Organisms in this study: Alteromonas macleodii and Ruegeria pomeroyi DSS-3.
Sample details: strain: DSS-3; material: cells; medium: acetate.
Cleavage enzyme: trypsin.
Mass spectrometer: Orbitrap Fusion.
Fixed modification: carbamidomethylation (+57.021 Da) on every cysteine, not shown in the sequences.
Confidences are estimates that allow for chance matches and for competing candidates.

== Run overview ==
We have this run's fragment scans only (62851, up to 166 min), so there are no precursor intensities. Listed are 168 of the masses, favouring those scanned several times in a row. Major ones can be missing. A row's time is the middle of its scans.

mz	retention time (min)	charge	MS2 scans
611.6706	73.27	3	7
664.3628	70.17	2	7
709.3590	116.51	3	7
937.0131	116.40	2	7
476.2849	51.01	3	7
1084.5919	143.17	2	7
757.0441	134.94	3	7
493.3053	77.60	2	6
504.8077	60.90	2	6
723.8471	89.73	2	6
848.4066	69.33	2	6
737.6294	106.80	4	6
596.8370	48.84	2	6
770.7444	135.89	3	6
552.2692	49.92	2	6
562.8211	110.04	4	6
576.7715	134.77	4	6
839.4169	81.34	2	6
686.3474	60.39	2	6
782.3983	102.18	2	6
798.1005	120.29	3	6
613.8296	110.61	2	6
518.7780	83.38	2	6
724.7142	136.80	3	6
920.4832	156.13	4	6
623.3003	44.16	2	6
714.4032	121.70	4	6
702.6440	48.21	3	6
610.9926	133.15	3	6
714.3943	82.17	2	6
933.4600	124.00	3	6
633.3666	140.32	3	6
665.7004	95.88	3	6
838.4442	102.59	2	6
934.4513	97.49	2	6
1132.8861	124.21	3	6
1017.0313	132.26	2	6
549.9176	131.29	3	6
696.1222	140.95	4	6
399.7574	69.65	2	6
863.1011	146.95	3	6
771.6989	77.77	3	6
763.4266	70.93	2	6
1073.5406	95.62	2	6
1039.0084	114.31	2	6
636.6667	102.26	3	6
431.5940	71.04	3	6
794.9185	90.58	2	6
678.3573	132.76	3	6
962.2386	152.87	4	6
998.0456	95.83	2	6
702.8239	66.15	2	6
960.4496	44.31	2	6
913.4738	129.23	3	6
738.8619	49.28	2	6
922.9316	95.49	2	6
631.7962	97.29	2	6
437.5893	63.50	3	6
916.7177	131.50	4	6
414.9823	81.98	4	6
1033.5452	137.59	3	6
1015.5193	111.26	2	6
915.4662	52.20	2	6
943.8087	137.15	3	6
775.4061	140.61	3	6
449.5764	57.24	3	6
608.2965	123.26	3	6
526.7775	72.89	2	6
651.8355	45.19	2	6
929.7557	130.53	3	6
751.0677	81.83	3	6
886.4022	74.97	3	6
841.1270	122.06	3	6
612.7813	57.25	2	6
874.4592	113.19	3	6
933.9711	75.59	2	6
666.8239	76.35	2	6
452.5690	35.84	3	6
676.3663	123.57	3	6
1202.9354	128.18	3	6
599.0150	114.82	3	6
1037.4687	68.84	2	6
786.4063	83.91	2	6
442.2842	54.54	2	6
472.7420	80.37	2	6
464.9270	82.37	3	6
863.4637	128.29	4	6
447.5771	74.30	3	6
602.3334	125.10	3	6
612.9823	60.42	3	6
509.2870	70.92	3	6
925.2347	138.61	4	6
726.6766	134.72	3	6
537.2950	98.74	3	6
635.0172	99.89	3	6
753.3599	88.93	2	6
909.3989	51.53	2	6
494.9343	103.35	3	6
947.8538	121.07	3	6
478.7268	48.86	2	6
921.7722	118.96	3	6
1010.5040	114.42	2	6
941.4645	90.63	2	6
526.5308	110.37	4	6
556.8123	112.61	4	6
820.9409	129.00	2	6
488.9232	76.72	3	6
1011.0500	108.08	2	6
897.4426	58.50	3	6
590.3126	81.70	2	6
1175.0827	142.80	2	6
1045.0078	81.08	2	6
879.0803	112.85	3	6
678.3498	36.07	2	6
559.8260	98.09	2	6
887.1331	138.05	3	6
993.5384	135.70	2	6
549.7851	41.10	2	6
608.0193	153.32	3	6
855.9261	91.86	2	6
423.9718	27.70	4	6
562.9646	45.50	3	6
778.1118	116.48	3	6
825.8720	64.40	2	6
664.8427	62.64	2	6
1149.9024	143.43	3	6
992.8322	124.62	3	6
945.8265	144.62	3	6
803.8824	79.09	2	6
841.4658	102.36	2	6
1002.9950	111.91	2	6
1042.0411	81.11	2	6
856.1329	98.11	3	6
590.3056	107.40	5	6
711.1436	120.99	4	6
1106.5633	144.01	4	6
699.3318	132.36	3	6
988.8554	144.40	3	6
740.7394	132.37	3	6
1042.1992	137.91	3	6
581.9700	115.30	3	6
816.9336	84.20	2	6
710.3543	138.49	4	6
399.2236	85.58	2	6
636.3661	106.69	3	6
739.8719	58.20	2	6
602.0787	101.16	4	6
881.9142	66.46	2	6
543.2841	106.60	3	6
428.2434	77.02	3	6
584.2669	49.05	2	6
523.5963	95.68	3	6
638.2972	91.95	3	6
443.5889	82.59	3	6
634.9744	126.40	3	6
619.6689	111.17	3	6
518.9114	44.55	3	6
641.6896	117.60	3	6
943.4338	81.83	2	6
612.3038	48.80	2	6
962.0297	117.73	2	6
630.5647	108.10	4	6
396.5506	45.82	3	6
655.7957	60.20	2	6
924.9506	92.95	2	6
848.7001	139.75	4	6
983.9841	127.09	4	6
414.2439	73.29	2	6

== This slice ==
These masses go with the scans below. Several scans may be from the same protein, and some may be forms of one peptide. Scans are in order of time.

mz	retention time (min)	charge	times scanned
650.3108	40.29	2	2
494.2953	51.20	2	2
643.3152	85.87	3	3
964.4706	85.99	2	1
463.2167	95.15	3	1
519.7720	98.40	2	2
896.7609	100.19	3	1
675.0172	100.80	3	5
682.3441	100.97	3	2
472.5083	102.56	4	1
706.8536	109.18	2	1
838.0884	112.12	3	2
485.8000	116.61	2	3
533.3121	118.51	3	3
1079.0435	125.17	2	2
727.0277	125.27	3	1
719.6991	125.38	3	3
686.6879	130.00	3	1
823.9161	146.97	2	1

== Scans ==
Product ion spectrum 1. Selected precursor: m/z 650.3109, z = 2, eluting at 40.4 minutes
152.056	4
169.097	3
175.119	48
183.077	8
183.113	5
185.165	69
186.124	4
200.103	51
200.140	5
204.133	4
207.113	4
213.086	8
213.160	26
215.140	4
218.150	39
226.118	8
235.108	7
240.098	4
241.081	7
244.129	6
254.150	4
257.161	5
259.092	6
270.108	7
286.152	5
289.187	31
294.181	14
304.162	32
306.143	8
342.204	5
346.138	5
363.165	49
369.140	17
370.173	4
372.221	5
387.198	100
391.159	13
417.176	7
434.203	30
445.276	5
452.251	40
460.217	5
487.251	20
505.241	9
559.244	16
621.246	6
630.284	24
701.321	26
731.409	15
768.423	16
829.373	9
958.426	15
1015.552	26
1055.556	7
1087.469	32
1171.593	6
Peptide call: VIEEQAAGDPDR
Probability: 99%
Close rivals: none found
Source protein: Fumarylacetoacetase-like C-terminal domain-containing protein (SPO2419, Q5LQR9)
Peak labels:
387.198 → y3
185.165 → a2
200.103 → internal-AAG
175.119 → y1
1087.469 → y10
213.160 → b2
701.321 → y7
630.284 → y6
559.244 → y5
958.426 → y9
829.373 → y8
270.108 → internal-GDP
342.204 → b3
370.173 → y3-17

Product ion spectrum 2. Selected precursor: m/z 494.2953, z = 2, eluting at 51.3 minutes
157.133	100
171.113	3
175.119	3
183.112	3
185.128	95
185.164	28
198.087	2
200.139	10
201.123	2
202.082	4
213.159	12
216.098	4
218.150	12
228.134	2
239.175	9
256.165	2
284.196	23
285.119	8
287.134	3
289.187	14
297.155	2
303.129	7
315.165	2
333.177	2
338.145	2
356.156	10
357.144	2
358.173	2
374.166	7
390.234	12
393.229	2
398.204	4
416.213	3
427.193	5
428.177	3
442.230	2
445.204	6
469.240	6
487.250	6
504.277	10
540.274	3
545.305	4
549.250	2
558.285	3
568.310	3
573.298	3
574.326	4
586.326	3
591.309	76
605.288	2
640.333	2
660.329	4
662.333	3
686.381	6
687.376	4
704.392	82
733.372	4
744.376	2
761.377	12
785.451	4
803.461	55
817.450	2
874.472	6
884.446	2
Peptide call: ALVLSNTAAK
Probability: 99%
Close rivals: none found
Source protein: 3-oxoadipate enol-lactone hydrolase (catD, Q5LKE7)
Peak labels:
157.133 → a2
185.128 → b2
704.392 → y7
591.309 → y6
803.461 → y8
185.164 → internal-LV-28
284.196 → b3
289.187 → y3
213.159 → internal-LV
218.150 → y2
390.234 → y4
504.277 → y5
200.139 → y2-18
285.119 → internal-SNT-18
374.166 → internal-SNTA
303.129 → internal-SNT
487.250 → y5-17
686.381 → y7-18
216.098 → internal-NT
202.082 → internal-SN
785.451 → y8-18
416.213 → internal-LSNT
573.298 → y6-18
287.134 → internal-NTA
315.165 → internal-LSN
201.123 → y2-17
358.173 → internal-NTAA
393.229 → y8-18^2
297.155 → internal-LSN-18
198.087 → internal-NT-18

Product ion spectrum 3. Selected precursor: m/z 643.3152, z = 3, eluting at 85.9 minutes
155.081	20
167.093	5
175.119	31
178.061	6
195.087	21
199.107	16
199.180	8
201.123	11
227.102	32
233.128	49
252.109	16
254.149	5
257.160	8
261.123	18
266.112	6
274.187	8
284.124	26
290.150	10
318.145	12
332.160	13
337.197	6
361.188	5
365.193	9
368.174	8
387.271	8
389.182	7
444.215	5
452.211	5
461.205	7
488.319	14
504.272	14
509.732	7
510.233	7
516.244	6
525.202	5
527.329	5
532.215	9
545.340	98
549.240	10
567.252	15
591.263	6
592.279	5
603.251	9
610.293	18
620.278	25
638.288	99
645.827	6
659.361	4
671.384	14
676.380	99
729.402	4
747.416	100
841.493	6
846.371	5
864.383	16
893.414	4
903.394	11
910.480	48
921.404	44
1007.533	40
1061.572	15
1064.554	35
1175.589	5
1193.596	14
Peptide call: GHGLSDAPEGPYAMGTLVR
Probability: 99%
Close rivals: none found
Source protein: 3-oxoadipate enol-lactone hydrolase (catD, Q5LKE7)
Peak labels:
747.416 → y7
676.380 → y6
638.288 → b7
545.340 → y5
233.128 → internal-PY-28
910.480 → y8
921.404 → b10
1007.533 → y9
1064.554 → y10
227.102 → internal-PE
175.119 → y1
284.124 → internal-DAP
620.278 → b7-18
195.087 → b2
155.081 → internal-GP
261.123 → internal-PY
610.293 → a7
199.107 → internal-PE-28
252.109 → b3
864.383 → b9
567.252 → b6
488.319 → y4
504.272 → y9^2
1193.596 → y11
332.160 → internal-PYA
318.145 → internal-GPY
903.394 → b10-18
201.123 → internal-LS
549.240 → b6-18
365.193 → b4
274.187 → y2
387.271 → y3
368.174 → b8^2
257.160 → y2-17
510.233 → b11^2+i
509.732 → b11^2
461.205 → b10^2
389.182 → internal-GPYA
591.263 → b12^2
645.827 → y12^2
337.197 → a4
846.371 → b9-18
167.093 → a2
527.329 → y5-18
1175.589 → y11-18
893.414 → a10
729.402 → y7-18

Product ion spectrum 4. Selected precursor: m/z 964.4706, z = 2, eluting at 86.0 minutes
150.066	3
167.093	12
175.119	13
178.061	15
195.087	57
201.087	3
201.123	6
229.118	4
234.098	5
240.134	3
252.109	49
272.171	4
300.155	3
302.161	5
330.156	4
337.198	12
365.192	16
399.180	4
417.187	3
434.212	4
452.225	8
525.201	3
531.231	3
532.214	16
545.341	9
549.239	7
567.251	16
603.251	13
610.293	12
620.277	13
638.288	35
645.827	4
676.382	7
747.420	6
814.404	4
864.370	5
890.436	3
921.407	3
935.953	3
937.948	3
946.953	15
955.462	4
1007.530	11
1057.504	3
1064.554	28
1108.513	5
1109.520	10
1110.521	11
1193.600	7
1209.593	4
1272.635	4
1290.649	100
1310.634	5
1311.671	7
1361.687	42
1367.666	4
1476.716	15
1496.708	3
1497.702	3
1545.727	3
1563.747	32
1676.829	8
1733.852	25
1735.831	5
Same neutral mass as scan 3, in a different charge state and at about the same time. The peaks in common include that scan's y1, y5, y6, y7, y9, y10, y11 and y12^2.
Peptide call: GHGLSDAPEGPYAMGTLVR
Probability: 99%
Close rivals: none found
Source protein: 3-oxoadipate enol-lactone hydrolase (catD, Q5LKE7)
Peak labels:
1290.649 → y12
195.087 → b2
252.109 → b3
1361.687 → y13
638.288 → b7
1563.747 → y15
1064.554 → y10
1733.852 → y17
567.251 → b6
365.192 → b4
1476.716 → y14
175.119 → y1
620.277 → b7-18
337.198 → a4
610.293 → a7
167.093 → a2
1007.530 → y9
545.341 → y5
452.225 → b5
1676.829 → y16
549.239 → b6-18
1193.600 → y11
676.382 → y6
747.420 → y7
201.123 → internal-LS
234.098 → b3-18
434.212 → b5-18
645.827 → y12^2
955.462 → prec-18^2
1272.635 → y12-18
935.953 → y18^2
921.407 → b10
1545.727 → y15-18

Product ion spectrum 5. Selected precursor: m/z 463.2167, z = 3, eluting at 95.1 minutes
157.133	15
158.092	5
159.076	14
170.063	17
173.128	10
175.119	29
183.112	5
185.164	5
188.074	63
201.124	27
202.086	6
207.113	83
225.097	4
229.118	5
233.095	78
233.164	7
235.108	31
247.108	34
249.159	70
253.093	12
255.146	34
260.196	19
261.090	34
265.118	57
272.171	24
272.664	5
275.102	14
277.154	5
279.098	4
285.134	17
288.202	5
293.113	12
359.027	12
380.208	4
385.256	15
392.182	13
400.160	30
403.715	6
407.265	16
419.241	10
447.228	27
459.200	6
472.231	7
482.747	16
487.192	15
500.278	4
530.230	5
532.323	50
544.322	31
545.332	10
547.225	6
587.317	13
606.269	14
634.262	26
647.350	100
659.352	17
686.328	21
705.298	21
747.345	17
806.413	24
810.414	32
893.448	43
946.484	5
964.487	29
Peptide call: MEYASFDHFLK
Probability: 99%
Close rivals: none found
Source protein: Glycosyl transferase family 2 (SPOA0001, Q5LLM1)
Peak labels:
233.095 → a2
893.448 → y7
261.090 → b2
544.322 → y4
400.160 → internal-FDH
964.487 → y8
447.228 → y7^2
806.413 → y6
260.196 → y2
659.352 → y5
407.265 → y3
482.747 → y8^2
487.192 → internal-SFDH
547.225 → internal-FDHF
403.715 → y6^2
946.484 → y8-18
272.664 → y4^2

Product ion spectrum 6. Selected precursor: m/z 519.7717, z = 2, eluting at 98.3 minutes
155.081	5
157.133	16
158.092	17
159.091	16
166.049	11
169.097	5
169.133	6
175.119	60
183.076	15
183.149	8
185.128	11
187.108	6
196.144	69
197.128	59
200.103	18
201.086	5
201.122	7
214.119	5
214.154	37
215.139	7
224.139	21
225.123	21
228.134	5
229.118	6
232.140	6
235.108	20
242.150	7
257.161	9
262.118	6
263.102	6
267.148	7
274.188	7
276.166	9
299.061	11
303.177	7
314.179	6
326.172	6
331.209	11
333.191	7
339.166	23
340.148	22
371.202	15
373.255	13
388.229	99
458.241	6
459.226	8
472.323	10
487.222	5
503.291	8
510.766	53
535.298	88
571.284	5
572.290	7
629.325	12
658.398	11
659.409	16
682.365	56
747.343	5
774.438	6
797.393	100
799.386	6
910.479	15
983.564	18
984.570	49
Peptide call: QLDFFGGVR
Probability: 99%
Close rivals: none found
Source protein: Glycosyl transferase family 2 (SPOA0001, Q5LLM1)
Peak labels:
797.393 → y7
388.229 → y4
535.298 → y5
175.119 → y1
682.365 → y6
510.766 → prec-18^2
214.154 → a2
339.166 → b3-18
340.148 → b3-17
224.139 → b2-18
225.123 → b2-17
235.108 → internal-DF-28
158.092 → y1-17
910.479 → y8
371.202 → y4-17
331.209 → y3
257.161 → y2-17
242.150 → b2
274.188 → y2
201.122 → internal-LD-28
314.179 → y3-17
262.118 → internal-FGG
263.102 → internal-DF
229.118 → internal-LD
214.119 → internal-GGV
747.343 → b7-18
487.222 → b4-17

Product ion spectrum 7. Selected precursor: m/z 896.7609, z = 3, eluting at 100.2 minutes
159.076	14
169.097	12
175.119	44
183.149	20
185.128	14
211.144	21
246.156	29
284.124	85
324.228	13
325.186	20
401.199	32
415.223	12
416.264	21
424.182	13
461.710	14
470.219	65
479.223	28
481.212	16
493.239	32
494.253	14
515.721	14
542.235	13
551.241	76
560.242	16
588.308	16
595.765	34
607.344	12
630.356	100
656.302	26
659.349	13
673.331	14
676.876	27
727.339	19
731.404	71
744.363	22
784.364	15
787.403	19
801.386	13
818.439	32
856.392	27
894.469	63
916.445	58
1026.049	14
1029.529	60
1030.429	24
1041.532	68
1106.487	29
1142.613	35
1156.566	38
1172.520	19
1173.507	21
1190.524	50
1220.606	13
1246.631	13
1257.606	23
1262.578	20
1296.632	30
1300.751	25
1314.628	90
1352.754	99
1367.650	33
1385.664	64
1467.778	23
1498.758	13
Peptide call: QPVQGYAGCSAAIAGTDFYTPTSGLR
Probability: 99%
Close rivals: none found
Source protein: 3-oxoadipate enol-lactone hydrolase (catD, Q5LKE7)
Peak labels:
630.356 → y6
1314.628 → y12
731.404 → y7
1041.532 → y9
1385.664 → y13
894.469 → y8
1190.524 → b12
175.119 → y1
1156.566 → y10
1367.650 → y13-18
493.239 → b5-17
1296.632 → y12-18
656.302 → b6-17
1030.429 → b10-18
1257.606 → y11
744.363 → b7
1173.507 → b12-17
325.186 → b3
1172.520 → b12-18
727.339 → b7-17
784.364 → b8-17
673.331 → b6
185.128 → internal-AI
159.076 → internal-SA
801.386 → b8
1498.758 → y14
415.223 → y4-17

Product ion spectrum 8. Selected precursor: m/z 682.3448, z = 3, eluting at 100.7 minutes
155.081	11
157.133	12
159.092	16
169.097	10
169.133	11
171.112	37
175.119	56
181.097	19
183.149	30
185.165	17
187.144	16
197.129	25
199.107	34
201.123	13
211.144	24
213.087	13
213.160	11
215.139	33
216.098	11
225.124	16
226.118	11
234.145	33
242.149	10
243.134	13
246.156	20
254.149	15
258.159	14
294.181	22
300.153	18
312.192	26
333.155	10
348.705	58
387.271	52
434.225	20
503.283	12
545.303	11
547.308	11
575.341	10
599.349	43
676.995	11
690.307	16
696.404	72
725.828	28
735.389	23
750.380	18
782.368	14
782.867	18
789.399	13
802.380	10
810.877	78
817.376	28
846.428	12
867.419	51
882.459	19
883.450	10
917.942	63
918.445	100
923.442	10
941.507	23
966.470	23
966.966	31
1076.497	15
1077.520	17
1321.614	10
Peptide call: LPTLGIAGDEDGSTPPDLVR with a sodium ion in place of a proton (+21.982 Da); the site is not settled
Probability: 90%
Close rivals: none found
Source protein: 3-oxoadipate enol-lactone hydrolase (catD, Q5LKE7)
Peak labels:
918.445 → y18^2+i
810.877 → y16^2
696.404 → y6
917.942 → y18^2
348.705 → y6^2
175.119 → y1
387.271 → y3
867.419 → y17^2
599.349 → y5
171.112 → internal-LG
199.107 → internal-PT
215.139 → internal-TL
966.966 → y19^2+i
183.149 → a2
725.828 → y14^2
312.192 → b3
197.129 → internal-TL-18
211.144 → b2
966.470 → y19^2
941.507 → y9
294.181 → b3-18
181.097 → internal-PT-18
782.867 → y15^2+i
185.165 → internal-LV-28
187.144 → internal-TL-28
690.307 → y13^2
782.368 → y15^2
213.087 → internal-PD
213.160 → internal-LV
242.149 → internal-GIA

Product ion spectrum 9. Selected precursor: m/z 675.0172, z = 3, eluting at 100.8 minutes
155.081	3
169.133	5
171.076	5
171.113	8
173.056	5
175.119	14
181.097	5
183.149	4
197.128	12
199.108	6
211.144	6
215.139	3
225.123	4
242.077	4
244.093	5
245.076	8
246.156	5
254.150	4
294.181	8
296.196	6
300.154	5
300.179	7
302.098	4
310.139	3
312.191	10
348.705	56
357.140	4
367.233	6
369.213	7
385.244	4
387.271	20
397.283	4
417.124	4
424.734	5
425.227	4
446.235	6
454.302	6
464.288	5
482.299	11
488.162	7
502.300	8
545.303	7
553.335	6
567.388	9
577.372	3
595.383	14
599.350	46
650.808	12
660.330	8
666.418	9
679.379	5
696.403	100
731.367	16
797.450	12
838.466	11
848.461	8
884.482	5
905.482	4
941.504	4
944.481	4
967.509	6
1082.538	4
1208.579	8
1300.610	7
Compared with scan 8, this peptide measures about 21.98 Da lighter. Recurring here: scan 8's b2, b3, y1, y3, y5, y6, y6^2 and y9.
Peptide call: LPTLGIAGDEDGSTPPDLVR
Probability: 99%
Close rivals: none found
Source protein: 3-oxoadipate enol-lactone hydrolase (catD, Q5LKE7)
Peak labels:
696.403 → y6
348.705 → y6^2
599.350 → y5
387.271 → y3
175.119 → y1
595.383 → b6
197.128 → internal-TL-18
650.808 → y12^2
797.450 → y7
482.299 → b5
838.466 → b9
312.191 → b3
666.418 → b7
567.388 → a6
171.113 → internal-LG
502.300 → y4
294.181 → b3-18
1208.579 → b13-18
245.076 → internal-DE
300.179 → y5^2
369.213 → internal-PTLG
1300.610 → y12
199.108 → internal-PT
553.335 → internal-PTLGIA
454.302 → a5
211.144 → b2
967.509 → b10
679.379 → y6-17
884.482 → y8
181.097 → internal-PT-18
244.093 → internal-AGD
173.056 → internal-GD
464.288 → b5-18
941.504 → y9
183.149 → a2
385.244 → internal-TLGI
1082.538 → b11
302.098 → internal-GDE
417.124 → internal-GDED
215.139 → internal-TL
577.372 → b6-18
310.139 → internal-PPD

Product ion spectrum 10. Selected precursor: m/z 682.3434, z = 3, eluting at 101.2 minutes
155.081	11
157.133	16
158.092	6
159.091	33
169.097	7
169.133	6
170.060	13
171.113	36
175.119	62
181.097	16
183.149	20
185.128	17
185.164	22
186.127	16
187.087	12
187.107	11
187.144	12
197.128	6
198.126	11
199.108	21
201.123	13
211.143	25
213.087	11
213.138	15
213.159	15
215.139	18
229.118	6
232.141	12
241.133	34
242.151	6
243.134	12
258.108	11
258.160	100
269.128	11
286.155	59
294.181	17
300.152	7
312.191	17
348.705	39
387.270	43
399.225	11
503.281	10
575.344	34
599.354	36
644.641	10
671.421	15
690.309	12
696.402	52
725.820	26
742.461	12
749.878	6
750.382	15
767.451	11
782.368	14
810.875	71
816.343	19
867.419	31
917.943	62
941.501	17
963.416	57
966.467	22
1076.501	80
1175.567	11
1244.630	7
The same precursor as scan 8 and at about the same time. A modification may sit on another residue here, which would move the fragments between the two sites. Recurring here: scan 8's y9, y13^2, y14^2, y15^2, y16^2, y17^2, y18^2 and y19^2.
Peptide call: LPTLGIAGDEDGSTPPDLVR, carrying a sodium ion in place of a proton (+21.982 Da) at an undetermined site
Probability: 90%
Close rivals: none found
Source protein: 3-oxoadipate enol-lactone hydrolase (catD, Q5LKE7)
Peak labels:
810.875 → y16^2
917.943 → y18^2
175.119 → y1
696.402 → y6
387.270 → y3
348.705 → y6^2
599.354 → y5
867.419 → y17^2
725.820 → y14^2
211.143 → b2
966.467 → y19^2
183.149 → a2
294.181 → b3-18
312.191 → b3
941.501 → y9
782.368 → y15^2
690.309 → y13^2
399.225 → y7^2
158.092 → y1-17
242.151 → internal-GIA

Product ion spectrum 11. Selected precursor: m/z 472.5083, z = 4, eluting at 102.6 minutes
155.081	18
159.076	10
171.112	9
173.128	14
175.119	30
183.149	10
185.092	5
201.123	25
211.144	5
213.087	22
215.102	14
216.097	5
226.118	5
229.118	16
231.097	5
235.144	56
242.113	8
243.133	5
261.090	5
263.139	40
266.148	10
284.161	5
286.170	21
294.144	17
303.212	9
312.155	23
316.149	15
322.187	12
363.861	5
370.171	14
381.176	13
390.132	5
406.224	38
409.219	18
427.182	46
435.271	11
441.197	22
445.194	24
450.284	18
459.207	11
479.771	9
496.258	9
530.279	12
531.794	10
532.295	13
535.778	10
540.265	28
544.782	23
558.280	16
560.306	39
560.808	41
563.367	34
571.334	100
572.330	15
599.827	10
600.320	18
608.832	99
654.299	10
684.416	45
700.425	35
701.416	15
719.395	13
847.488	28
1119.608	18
Peptide call: ETVDLIPGSQFHLFRK
Probability: 99%
Close rivals: none found
Source protein: 3-oxoadipate enol-lactone hydrolase (catD, Q5LKE7)
Peak labels:
608.832 → y10^2
427.182 → b4-18
560.808 → y9^2+i
560.306 → y9^2
406.224 → y10^3
700.425 → y5
563.367 → y4
540.265 → b5-18
847.488 → y6
201.123 → internal-TV
445.194 → b4
312.155 → b3-18
213.087 → b2-18
155.081 → internal-PG
1119.608 → y9
450.284 → y3
600.320 → y10-17^2
558.280 → b5
229.118 → internal-DL
316.149 → internal-TVD
173.128 → internal-TV-28
215.102 → internal-VD
370.171 → internal-PGSQ
532.295 → y8^2+i
530.279 → a5
599.827 → y10-18^2
183.149 → internal-IP-28
654.299 → internal-PGSQFH
531.794 → y8^2
303.212 → y2
479.771 → y7-17^2
242.113 → internal-PGS
211.144 → internal-IP
231.097 → b2
216.097 → internal-SQ

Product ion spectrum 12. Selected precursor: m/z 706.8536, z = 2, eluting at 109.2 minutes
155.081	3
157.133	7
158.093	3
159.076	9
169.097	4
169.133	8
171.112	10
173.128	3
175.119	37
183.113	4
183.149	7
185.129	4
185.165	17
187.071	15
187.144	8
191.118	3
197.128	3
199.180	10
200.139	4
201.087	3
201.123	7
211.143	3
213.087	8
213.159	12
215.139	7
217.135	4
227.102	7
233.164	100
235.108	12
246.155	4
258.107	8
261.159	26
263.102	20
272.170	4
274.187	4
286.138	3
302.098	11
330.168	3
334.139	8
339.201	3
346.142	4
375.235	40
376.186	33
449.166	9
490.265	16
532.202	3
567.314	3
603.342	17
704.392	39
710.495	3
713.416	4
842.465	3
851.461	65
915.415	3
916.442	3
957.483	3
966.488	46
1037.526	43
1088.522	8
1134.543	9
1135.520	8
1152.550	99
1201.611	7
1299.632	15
Peptide call: LFDADFTLDTVR
Probability: 99%
Close rivals: none found
Source protein: Fumarylacetoacetase-like C-terminal domain-containing protein (SPO2419, Q5LQR9)
Peak labels:
233.164 → a2
1152.550 → y10
851.461 → y7
966.488 → y8
1037.526 → y9
375.235 → y3
704.392 → y6
175.119 → y1
376.186 → b3
261.159 → b2
263.102 → internal-FD
603.342 → y5
490.265 → y4
187.071 → internal-DA
235.108 → internal-FD-28
302.098 → internal-DAD
159.076 → internal-DA-28
1134.543 → y10-18
449.166 → internal-FDAD
187.144 → internal-TL-28
334.139 → internal-FDA
1135.520 → y10-17
201.123 → internal-TV
215.139 → internal-TL
274.187 → y2
183.113 → internal-TV-18
158.093 → y1-17
173.128 → internal-TV-28
330.168 → internal-TLD
197.128 → internal-TL-18

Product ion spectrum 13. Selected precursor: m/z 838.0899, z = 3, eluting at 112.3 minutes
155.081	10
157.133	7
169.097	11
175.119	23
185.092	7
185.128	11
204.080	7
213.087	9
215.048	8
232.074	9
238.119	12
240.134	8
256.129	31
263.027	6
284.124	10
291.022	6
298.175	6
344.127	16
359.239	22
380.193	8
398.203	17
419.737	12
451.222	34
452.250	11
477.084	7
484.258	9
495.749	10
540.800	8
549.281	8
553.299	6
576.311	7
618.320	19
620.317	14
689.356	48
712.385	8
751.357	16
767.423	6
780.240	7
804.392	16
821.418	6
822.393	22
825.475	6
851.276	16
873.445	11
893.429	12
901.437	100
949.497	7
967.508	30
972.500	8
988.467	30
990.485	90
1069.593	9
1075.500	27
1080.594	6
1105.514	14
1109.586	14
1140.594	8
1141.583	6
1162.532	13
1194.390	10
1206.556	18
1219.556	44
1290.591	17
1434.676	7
Peptide call: AAPGTPVTTLAELAGSSSPDAGSDALR
Probability: 99%
Close rivals: none found
Source protein: Fumarylacetoacetase-like C-terminal domain-containing protein (SPO2419, Q5LQR9)
Peak labels:
901.437 → y9
689.356 → y7
1219.556 → y13
451.222 → y9^2
256.129 → internal-PGT
988.467 → y10
1075.500 → y11
175.119 → y1
359.239 → y3
618.320 → y6
1290.591 → y14
398.203 → b5
804.392 → y8
1109.586 → b12
1162.532 → y12
238.119 → internal-PGT-18
169.097 → internal-AP
185.128 → internal-LA
452.250 → internal-PGTPV
155.081 → internal-PG
284.124 → internal-PDA
213.087 → internal-PD
380.193 → b5-18
240.134 → b3
185.092 → internal-SP
576.311 → b7-18
157.133 → internal-LA-28
298.175 → internal-TPV
553.299 → internal-PGTPVT

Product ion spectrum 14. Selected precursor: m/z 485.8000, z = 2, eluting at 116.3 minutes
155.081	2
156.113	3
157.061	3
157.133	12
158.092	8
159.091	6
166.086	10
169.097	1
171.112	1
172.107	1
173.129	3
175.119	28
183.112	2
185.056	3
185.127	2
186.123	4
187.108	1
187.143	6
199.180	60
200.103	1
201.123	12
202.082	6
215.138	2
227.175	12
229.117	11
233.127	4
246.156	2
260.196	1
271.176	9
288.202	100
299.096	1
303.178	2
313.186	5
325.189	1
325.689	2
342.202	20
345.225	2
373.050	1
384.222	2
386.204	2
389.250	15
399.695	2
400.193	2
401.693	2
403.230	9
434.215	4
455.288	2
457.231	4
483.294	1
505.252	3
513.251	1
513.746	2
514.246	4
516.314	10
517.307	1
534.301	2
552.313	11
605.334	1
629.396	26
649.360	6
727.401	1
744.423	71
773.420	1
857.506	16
Peptide call: LLDLLDIR
Probability: 99%
Close rivals: none found
Source protein: 3-oxoadipate enol-lactone hydrolase (catD, Q5LKE7)
Peak labels:
288.202 → y2
744.423 → y6
199.180 → a2
175.119 → y1
629.396 → y5
342.202 → b3
857.506 → y7
227.175 → b2
201.123 → internal-LD-28
229.117 → internal-LD
516.314 → y4
403.230 → y3
271.176 → y2-17
158.092 → y1-17
457.231 → internal-DLLD
386.204 → y3-17
455.288 → b4
727.401 → y6-17

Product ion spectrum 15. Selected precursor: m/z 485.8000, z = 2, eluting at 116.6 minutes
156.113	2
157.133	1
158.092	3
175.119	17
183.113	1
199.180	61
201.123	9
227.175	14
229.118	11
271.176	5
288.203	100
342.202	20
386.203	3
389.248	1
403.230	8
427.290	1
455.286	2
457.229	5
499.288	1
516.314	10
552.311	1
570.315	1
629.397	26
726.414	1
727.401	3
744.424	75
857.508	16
Same precursor as scan 14 and at about the same time. Shared peaks include scan 14's b4, y1, y2, y3, y4, y5, y6 and y7.
Peptide call: LLDLLDIR
Probability: 99%
Close rivals: none found
Source protein: 3-oxoadipate enol-lactone hydrolase (catD, Q5LKE7)
Peak labels:
288.203 → y2
744.424 → y6
199.180 → a2
629.397 → y5
342.202 → b3
175.119 → y1
857.508 → y7
227.175 → b2
229.118 → internal-LD
516.314 → y4
201.123 → internal-LD-28
403.230 → y3
271.176 → y2-17
457.229 → internal-DLLD
158.092 → y1-17
386.203 → y3-17
727.401 → y6-17
455.286 → b4
726.414 → y6-18
427.290 → a4
499.288 → y4-17

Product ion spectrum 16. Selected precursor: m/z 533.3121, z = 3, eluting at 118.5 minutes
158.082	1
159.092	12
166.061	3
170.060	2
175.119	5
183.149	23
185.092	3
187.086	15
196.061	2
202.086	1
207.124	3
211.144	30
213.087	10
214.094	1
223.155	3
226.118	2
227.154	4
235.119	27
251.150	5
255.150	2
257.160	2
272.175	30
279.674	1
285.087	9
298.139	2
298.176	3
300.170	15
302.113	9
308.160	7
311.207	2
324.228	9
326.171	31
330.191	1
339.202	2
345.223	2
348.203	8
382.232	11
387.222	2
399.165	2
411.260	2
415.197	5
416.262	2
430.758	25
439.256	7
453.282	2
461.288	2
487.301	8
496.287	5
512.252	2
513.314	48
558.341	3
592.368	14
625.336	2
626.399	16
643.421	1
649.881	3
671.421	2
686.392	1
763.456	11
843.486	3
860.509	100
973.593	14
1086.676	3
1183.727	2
Peptide call: LWDPILPHLPAGLR
Probability: 99%
Close rivals: none found
Source protein: 3-oxoadipate enol-lactone hydrolase (catD, Q5LKE7)
Peak labels:
860.509 → y8
513.314 → y5
326.171 → internal-DPI
211.144 → internal-PI
272.175 → a2
235.119 → internal-PH
430.758 → y8^2
183.149 → internal-PI-28
626.399 → y6
300.170 → b2
973.593 → y9
592.368 → y11^2
159.092 → immonium W
763.456 → y7
382.232 → y7^2
213.087 → internal-DP
302.113 → internal-WD
324.228 → internal-PIL
348.203 → internal-LPH
487.301 → y9^2
439.256 → internal-DPIL
415.197 → b3
175.119 → y1
496.287 → y5-17
251.150 → internal-HL
207.124 → internal-PH-28
185.092 → internal-DP-28
843.486 → y8-17
223.155 → internal-HL-28
649.881 → y12^2
1086.676 → y10
558.341 → internal-PILPH
339.202 → internal-LPAG
257.160 → y5^2
416.262 → y4
671.421 → internal-PILPHL
461.288 → internal-ILPH
226.118 → internal-PAG
1183.727 → y11
625.336 → b5
399.165 → internal-WDP
512.252 → b4
345.223 → y3

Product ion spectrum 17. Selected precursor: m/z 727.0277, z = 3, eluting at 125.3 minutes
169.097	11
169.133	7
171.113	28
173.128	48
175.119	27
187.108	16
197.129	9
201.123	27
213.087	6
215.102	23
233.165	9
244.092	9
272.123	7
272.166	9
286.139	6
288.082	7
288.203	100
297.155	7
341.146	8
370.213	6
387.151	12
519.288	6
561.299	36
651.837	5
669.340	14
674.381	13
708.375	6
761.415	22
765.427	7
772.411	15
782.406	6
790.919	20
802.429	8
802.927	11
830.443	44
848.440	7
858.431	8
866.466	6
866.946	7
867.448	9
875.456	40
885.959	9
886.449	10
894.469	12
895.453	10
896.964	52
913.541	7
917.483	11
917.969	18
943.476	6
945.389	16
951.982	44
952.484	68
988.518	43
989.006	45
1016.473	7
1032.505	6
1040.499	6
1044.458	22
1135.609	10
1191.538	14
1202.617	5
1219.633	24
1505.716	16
Peptide call: VDGDPDGAPVVFINSLGTDLR + a sodium ion in place of a proton (+21.982 Da) (site open)
Probability: 90%
Close rivals: none found
Source protein: 3-oxoadipate enol-lactone hydrolase (catD, Q5LKE7)
Peak labels:
288.203 → y2
896.964 → y17^2
875.456 → y8
561.299 → y5
175.119 → y1
215.102 → b2
1044.458 → b11
761.415 → y7
187.108 → a2
945.389 → b10
1191.538 → b12
674.381 → y6
387.151 → b4
1135.609 → y10
858.431 → y8-17
272.123 → b3
288.082 → internal-DGD
848.440 → y16^2
1040.499 → y20^2

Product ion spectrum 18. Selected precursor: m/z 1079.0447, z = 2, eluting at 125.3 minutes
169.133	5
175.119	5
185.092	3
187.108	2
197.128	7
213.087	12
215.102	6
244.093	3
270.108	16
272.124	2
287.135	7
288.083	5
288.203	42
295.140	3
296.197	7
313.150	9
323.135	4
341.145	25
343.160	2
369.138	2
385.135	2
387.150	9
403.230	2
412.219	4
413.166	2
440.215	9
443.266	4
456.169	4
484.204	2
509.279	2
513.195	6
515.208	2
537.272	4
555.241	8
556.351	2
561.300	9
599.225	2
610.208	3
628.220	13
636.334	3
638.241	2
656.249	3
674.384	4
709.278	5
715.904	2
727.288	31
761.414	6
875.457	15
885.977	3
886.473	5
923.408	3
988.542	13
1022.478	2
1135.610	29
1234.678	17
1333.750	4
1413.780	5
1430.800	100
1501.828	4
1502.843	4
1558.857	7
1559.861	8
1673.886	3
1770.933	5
Against scan 17, this peptide measures about 21.99 Da lighter. The peaks in common include scan 17's b4, y1, y2, y5, y6, y7, y8 and y10. Moved by the same mass, divided by the ion's charge: that scan's b10 to 923.408, b11 to 1022.478, y17^2 to 885.977.
Peptide call: VDGDPDGAPVVFINSLGTDLR
Probability: 99%
Close rivals: none found
Source protein: 3-oxoadipate enol-lactone hydrolase (catD, Q5LKE7)
Peak labels:
1430.800 → y13
288.203 → y2
727.288 → b8
1135.610 → y10
341.145 → internal-PDGA
1234.678 → y11
270.108 → internal-GDP
875.457 → y8
988.542 → y9
213.087 → internal-DP
387.150 → b4
561.300 → y5
1559.861 → y15+i
197.128 → internal-PV
1558.857 → y15
296.197 → internal-PVV
761.414 → y7
215.102 → b2
169.133 → internal-PV-28
175.119 → y1
1770.933 → y17
709.278 → b8-18
288.083 → internal-DGD
886.473 → y17^2+i
1413.780 → y13-17
674.384 → y6
1502.843 → y14+i
1501.828 → y14
443.266 → internal-PVVF
1333.750 → y12
885.977 → y17^2
1673.886 → y16
244.093 → internal-DGA
656.249 → b7
923.408 → b10
185.092 → internal-DP-28
403.230 → y3
385.135 → internal-DGDP
715.904 → y13^2
484.204 → b5
187.108 → a2
599.225 → b6
272.124 → b3
556.351 → internal-PVVFI
638.241 → b7-18
369.138 → b4-18
1022.478 → b11

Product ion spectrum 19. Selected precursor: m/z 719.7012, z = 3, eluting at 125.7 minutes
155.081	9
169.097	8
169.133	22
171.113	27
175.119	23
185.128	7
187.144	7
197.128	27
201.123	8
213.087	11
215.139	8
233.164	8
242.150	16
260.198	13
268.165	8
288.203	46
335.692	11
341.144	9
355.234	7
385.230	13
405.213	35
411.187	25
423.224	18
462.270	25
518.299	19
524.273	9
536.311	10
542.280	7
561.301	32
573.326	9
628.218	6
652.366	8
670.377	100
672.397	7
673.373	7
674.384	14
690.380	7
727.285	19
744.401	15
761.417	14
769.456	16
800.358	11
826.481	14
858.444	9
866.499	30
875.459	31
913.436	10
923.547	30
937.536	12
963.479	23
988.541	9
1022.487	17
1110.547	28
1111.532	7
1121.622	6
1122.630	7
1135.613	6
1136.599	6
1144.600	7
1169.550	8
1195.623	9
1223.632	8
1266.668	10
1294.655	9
Same neutral mass as scan 18, in a different charge state and at about the same time. The peaks in common include scan 18's y1, y2, y5, y6, y7, y8, y9 and y10.
Peptide call: VDGDPDGAPVVFINSLGTDLR
Probability: 90%
Close rivals: none found
Source protein: 3-oxoadipate enol-lactone hydrolase (catD, Q5LKE7)
Peak labels:
288.203 → y2
561.301 → y5
875.459 → y8
175.119 → y1
963.479 → y19-17^2
727.285 → b8
1022.487 → b11
674.384 → y6
761.417 → y7
988.541 → y9
341.144 → internal-PDGA
268.165 → internal-APV
1169.550 → b12
1135.613 → y10

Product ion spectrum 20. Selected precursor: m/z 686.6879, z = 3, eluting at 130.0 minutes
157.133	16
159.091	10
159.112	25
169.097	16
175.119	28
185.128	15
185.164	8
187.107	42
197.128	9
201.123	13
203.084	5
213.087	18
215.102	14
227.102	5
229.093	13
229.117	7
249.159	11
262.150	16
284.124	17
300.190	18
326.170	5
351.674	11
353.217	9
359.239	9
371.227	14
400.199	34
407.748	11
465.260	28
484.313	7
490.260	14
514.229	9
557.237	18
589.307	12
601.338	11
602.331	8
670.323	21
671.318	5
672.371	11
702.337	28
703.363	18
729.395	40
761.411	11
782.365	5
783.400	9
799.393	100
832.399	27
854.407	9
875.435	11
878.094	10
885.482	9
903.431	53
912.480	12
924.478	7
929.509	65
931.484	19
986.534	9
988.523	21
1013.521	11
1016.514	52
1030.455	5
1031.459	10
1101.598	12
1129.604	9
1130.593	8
Peptide call: SVLALMPDAFTLPPDVESR
Probability: 99%
Close rivals: none found
Source protein: Glycosyl transferase family 2 (SPOA0001, Q5LLM1)
Peak labels:
799.393 → y7
187.107 → b2
400.199 → y7^2
175.119 → y1
702.337 → y6
159.112 → a2
300.190 → b3
284.124 → internal-PDA
262.150 → y2
169.097 → b2-18
371.227 → b4
490.260 → y4
912.480 → y8
1013.521 → y9
351.674 → y6^2
353.217 → b4-18
484.313 → b5
782.365 → y7-17
Probable co-eluting peptide: RFGLDGGEALIPAMEQIIK/3 at m/z 686.71, with b5 589.307, b9 903.431, y8 929.509, b10 1016.514, b11 1129.604

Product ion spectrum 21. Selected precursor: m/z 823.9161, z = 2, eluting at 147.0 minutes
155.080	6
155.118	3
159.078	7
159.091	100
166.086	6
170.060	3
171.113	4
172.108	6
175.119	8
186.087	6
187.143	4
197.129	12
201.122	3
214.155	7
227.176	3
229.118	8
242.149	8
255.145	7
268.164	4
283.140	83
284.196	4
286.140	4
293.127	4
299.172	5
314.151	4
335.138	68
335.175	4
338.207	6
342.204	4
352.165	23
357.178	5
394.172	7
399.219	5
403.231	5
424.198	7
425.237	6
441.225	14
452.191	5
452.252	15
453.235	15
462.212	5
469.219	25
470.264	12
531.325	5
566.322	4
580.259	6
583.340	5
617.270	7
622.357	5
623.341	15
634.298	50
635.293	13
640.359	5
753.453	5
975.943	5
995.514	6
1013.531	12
Peptide call: QLLDLGLMEPGQWF
Probability: 99%
Close rivals: none found
Source protein: Glycosyl transferase family 2 (SPOA0001, Q5LLM1)
Peak labels:
159.091 → immonium W
283.140 → internal-PGQ
634.298 → y5
469.219 → internal-PGQW
352.165 → y2
623.341 → b6-17
453.235 → b4-17
452.252 → b4-18
470.264 → b4
1013.531 → b9
229.118 → internal-LD
242.149 → b2
214.155 → a2
617.270 → y5-17
186.087 → internal-GQ
155.080 → internal-PG
166.086 → y1
995.514 → b9-18
338.207 → b3-17
399.219 → internal-LDLG
583.340 → b5
462.212 → y3-18
640.359 → b6
622.357 → b6-18
753.453 → b7
286.140 → internal-DLG
566.322 → b5-17
284.196 → internal-LGL
342.204 → internal-LLD
171.113 → internal-LG
227.176 → internal-LL
201.122 → internal-LD-28

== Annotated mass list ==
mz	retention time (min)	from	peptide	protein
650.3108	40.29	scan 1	VIEEQAAGDPDR	Fumarylacetoacetase-like C-terminal domain-containing protein (Q5LQR9)
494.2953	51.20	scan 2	ALVLSNTAAK	catD
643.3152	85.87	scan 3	GHGLSDAPEGPYAMGTLVR	catD
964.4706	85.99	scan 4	GHGLSDAPEGPYAMGTLVR	catD
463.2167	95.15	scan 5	MEYASFDHFLK	Glycosyl transferase family 2 (Q5LLM1)
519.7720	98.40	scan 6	QLDFFGGVR	Glycosyl transferase family 2 (Q5LLM1)
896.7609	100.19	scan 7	QPVQGYAGCSAAIAGTDFYTPTSGLR	catD
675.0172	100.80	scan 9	LPTLGIAGDEDGSTPPDLVR	catD
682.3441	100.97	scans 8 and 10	LPTLGIAGDEDGSTPPDLVR, carrying a sodium ion in place of a proton (+21.982 Da) at an undetermined site	catD
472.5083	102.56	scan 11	ETVDLIPGSQFHLFRK	catD
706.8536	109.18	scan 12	LFDADFTLDTVR	Fumarylacetoacetase-like C-terminal domain-containing protein (Q5LQR9)
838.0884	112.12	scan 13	AAPGTPVTTLAELAGSSSPDAGSDALR	Fumarylacetoacetase-like C-terminal domain-containing protein (Q5LQR9)
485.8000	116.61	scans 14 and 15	LLDLLDIR	catD
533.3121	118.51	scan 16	LWDPILPHLPAGLR	catD
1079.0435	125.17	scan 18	VDGDPDGAPVVFINSLGTDLR	catD
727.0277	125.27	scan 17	VDGDPDGAPVVFINSLGTDLR and a sodium ion in place of a proton (+21.982 Da), position not fixed by the fragments	catD
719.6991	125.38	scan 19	VDGDPDGAPVVFINSLGTDLR	catD
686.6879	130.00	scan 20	SVLALMPDAFTLPPDVESR	Glycosyl transferase family 2 (Q5LLM1)
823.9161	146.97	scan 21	QLLDLGLMEPGQWF	Glycosyl transferase family 2 (Q5LLM1)

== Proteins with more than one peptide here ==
- Scans 1, 12 and 13: 3 peptides of Fumarylacetoacetase-like C-terminal domain-containing protein (SPO2419, Q5LQR9). These scans cover residues 60-86, 111-122 and 256-267 of its 383 residues.
- Scans 2, 3, 4, 7, 8, 9, 10, 11, 14, 15, 16, 17, 18 and 19: 8 peptides of 3-oxoadipate enol-lactone hydrolase (catD, Q5LKE7). These scans cover residues 15-49, 57-75, 80-87, 114-123 and 174-235 of its 262 residues.
- Scans 5, 6, 20 and 21: 4 peptides of Glycosyl transferase family 2 (SPOA0001, Q5LLM1). These scans cover residues 14-24, 60-78, 190-198 and 288-301 of its 301 residues.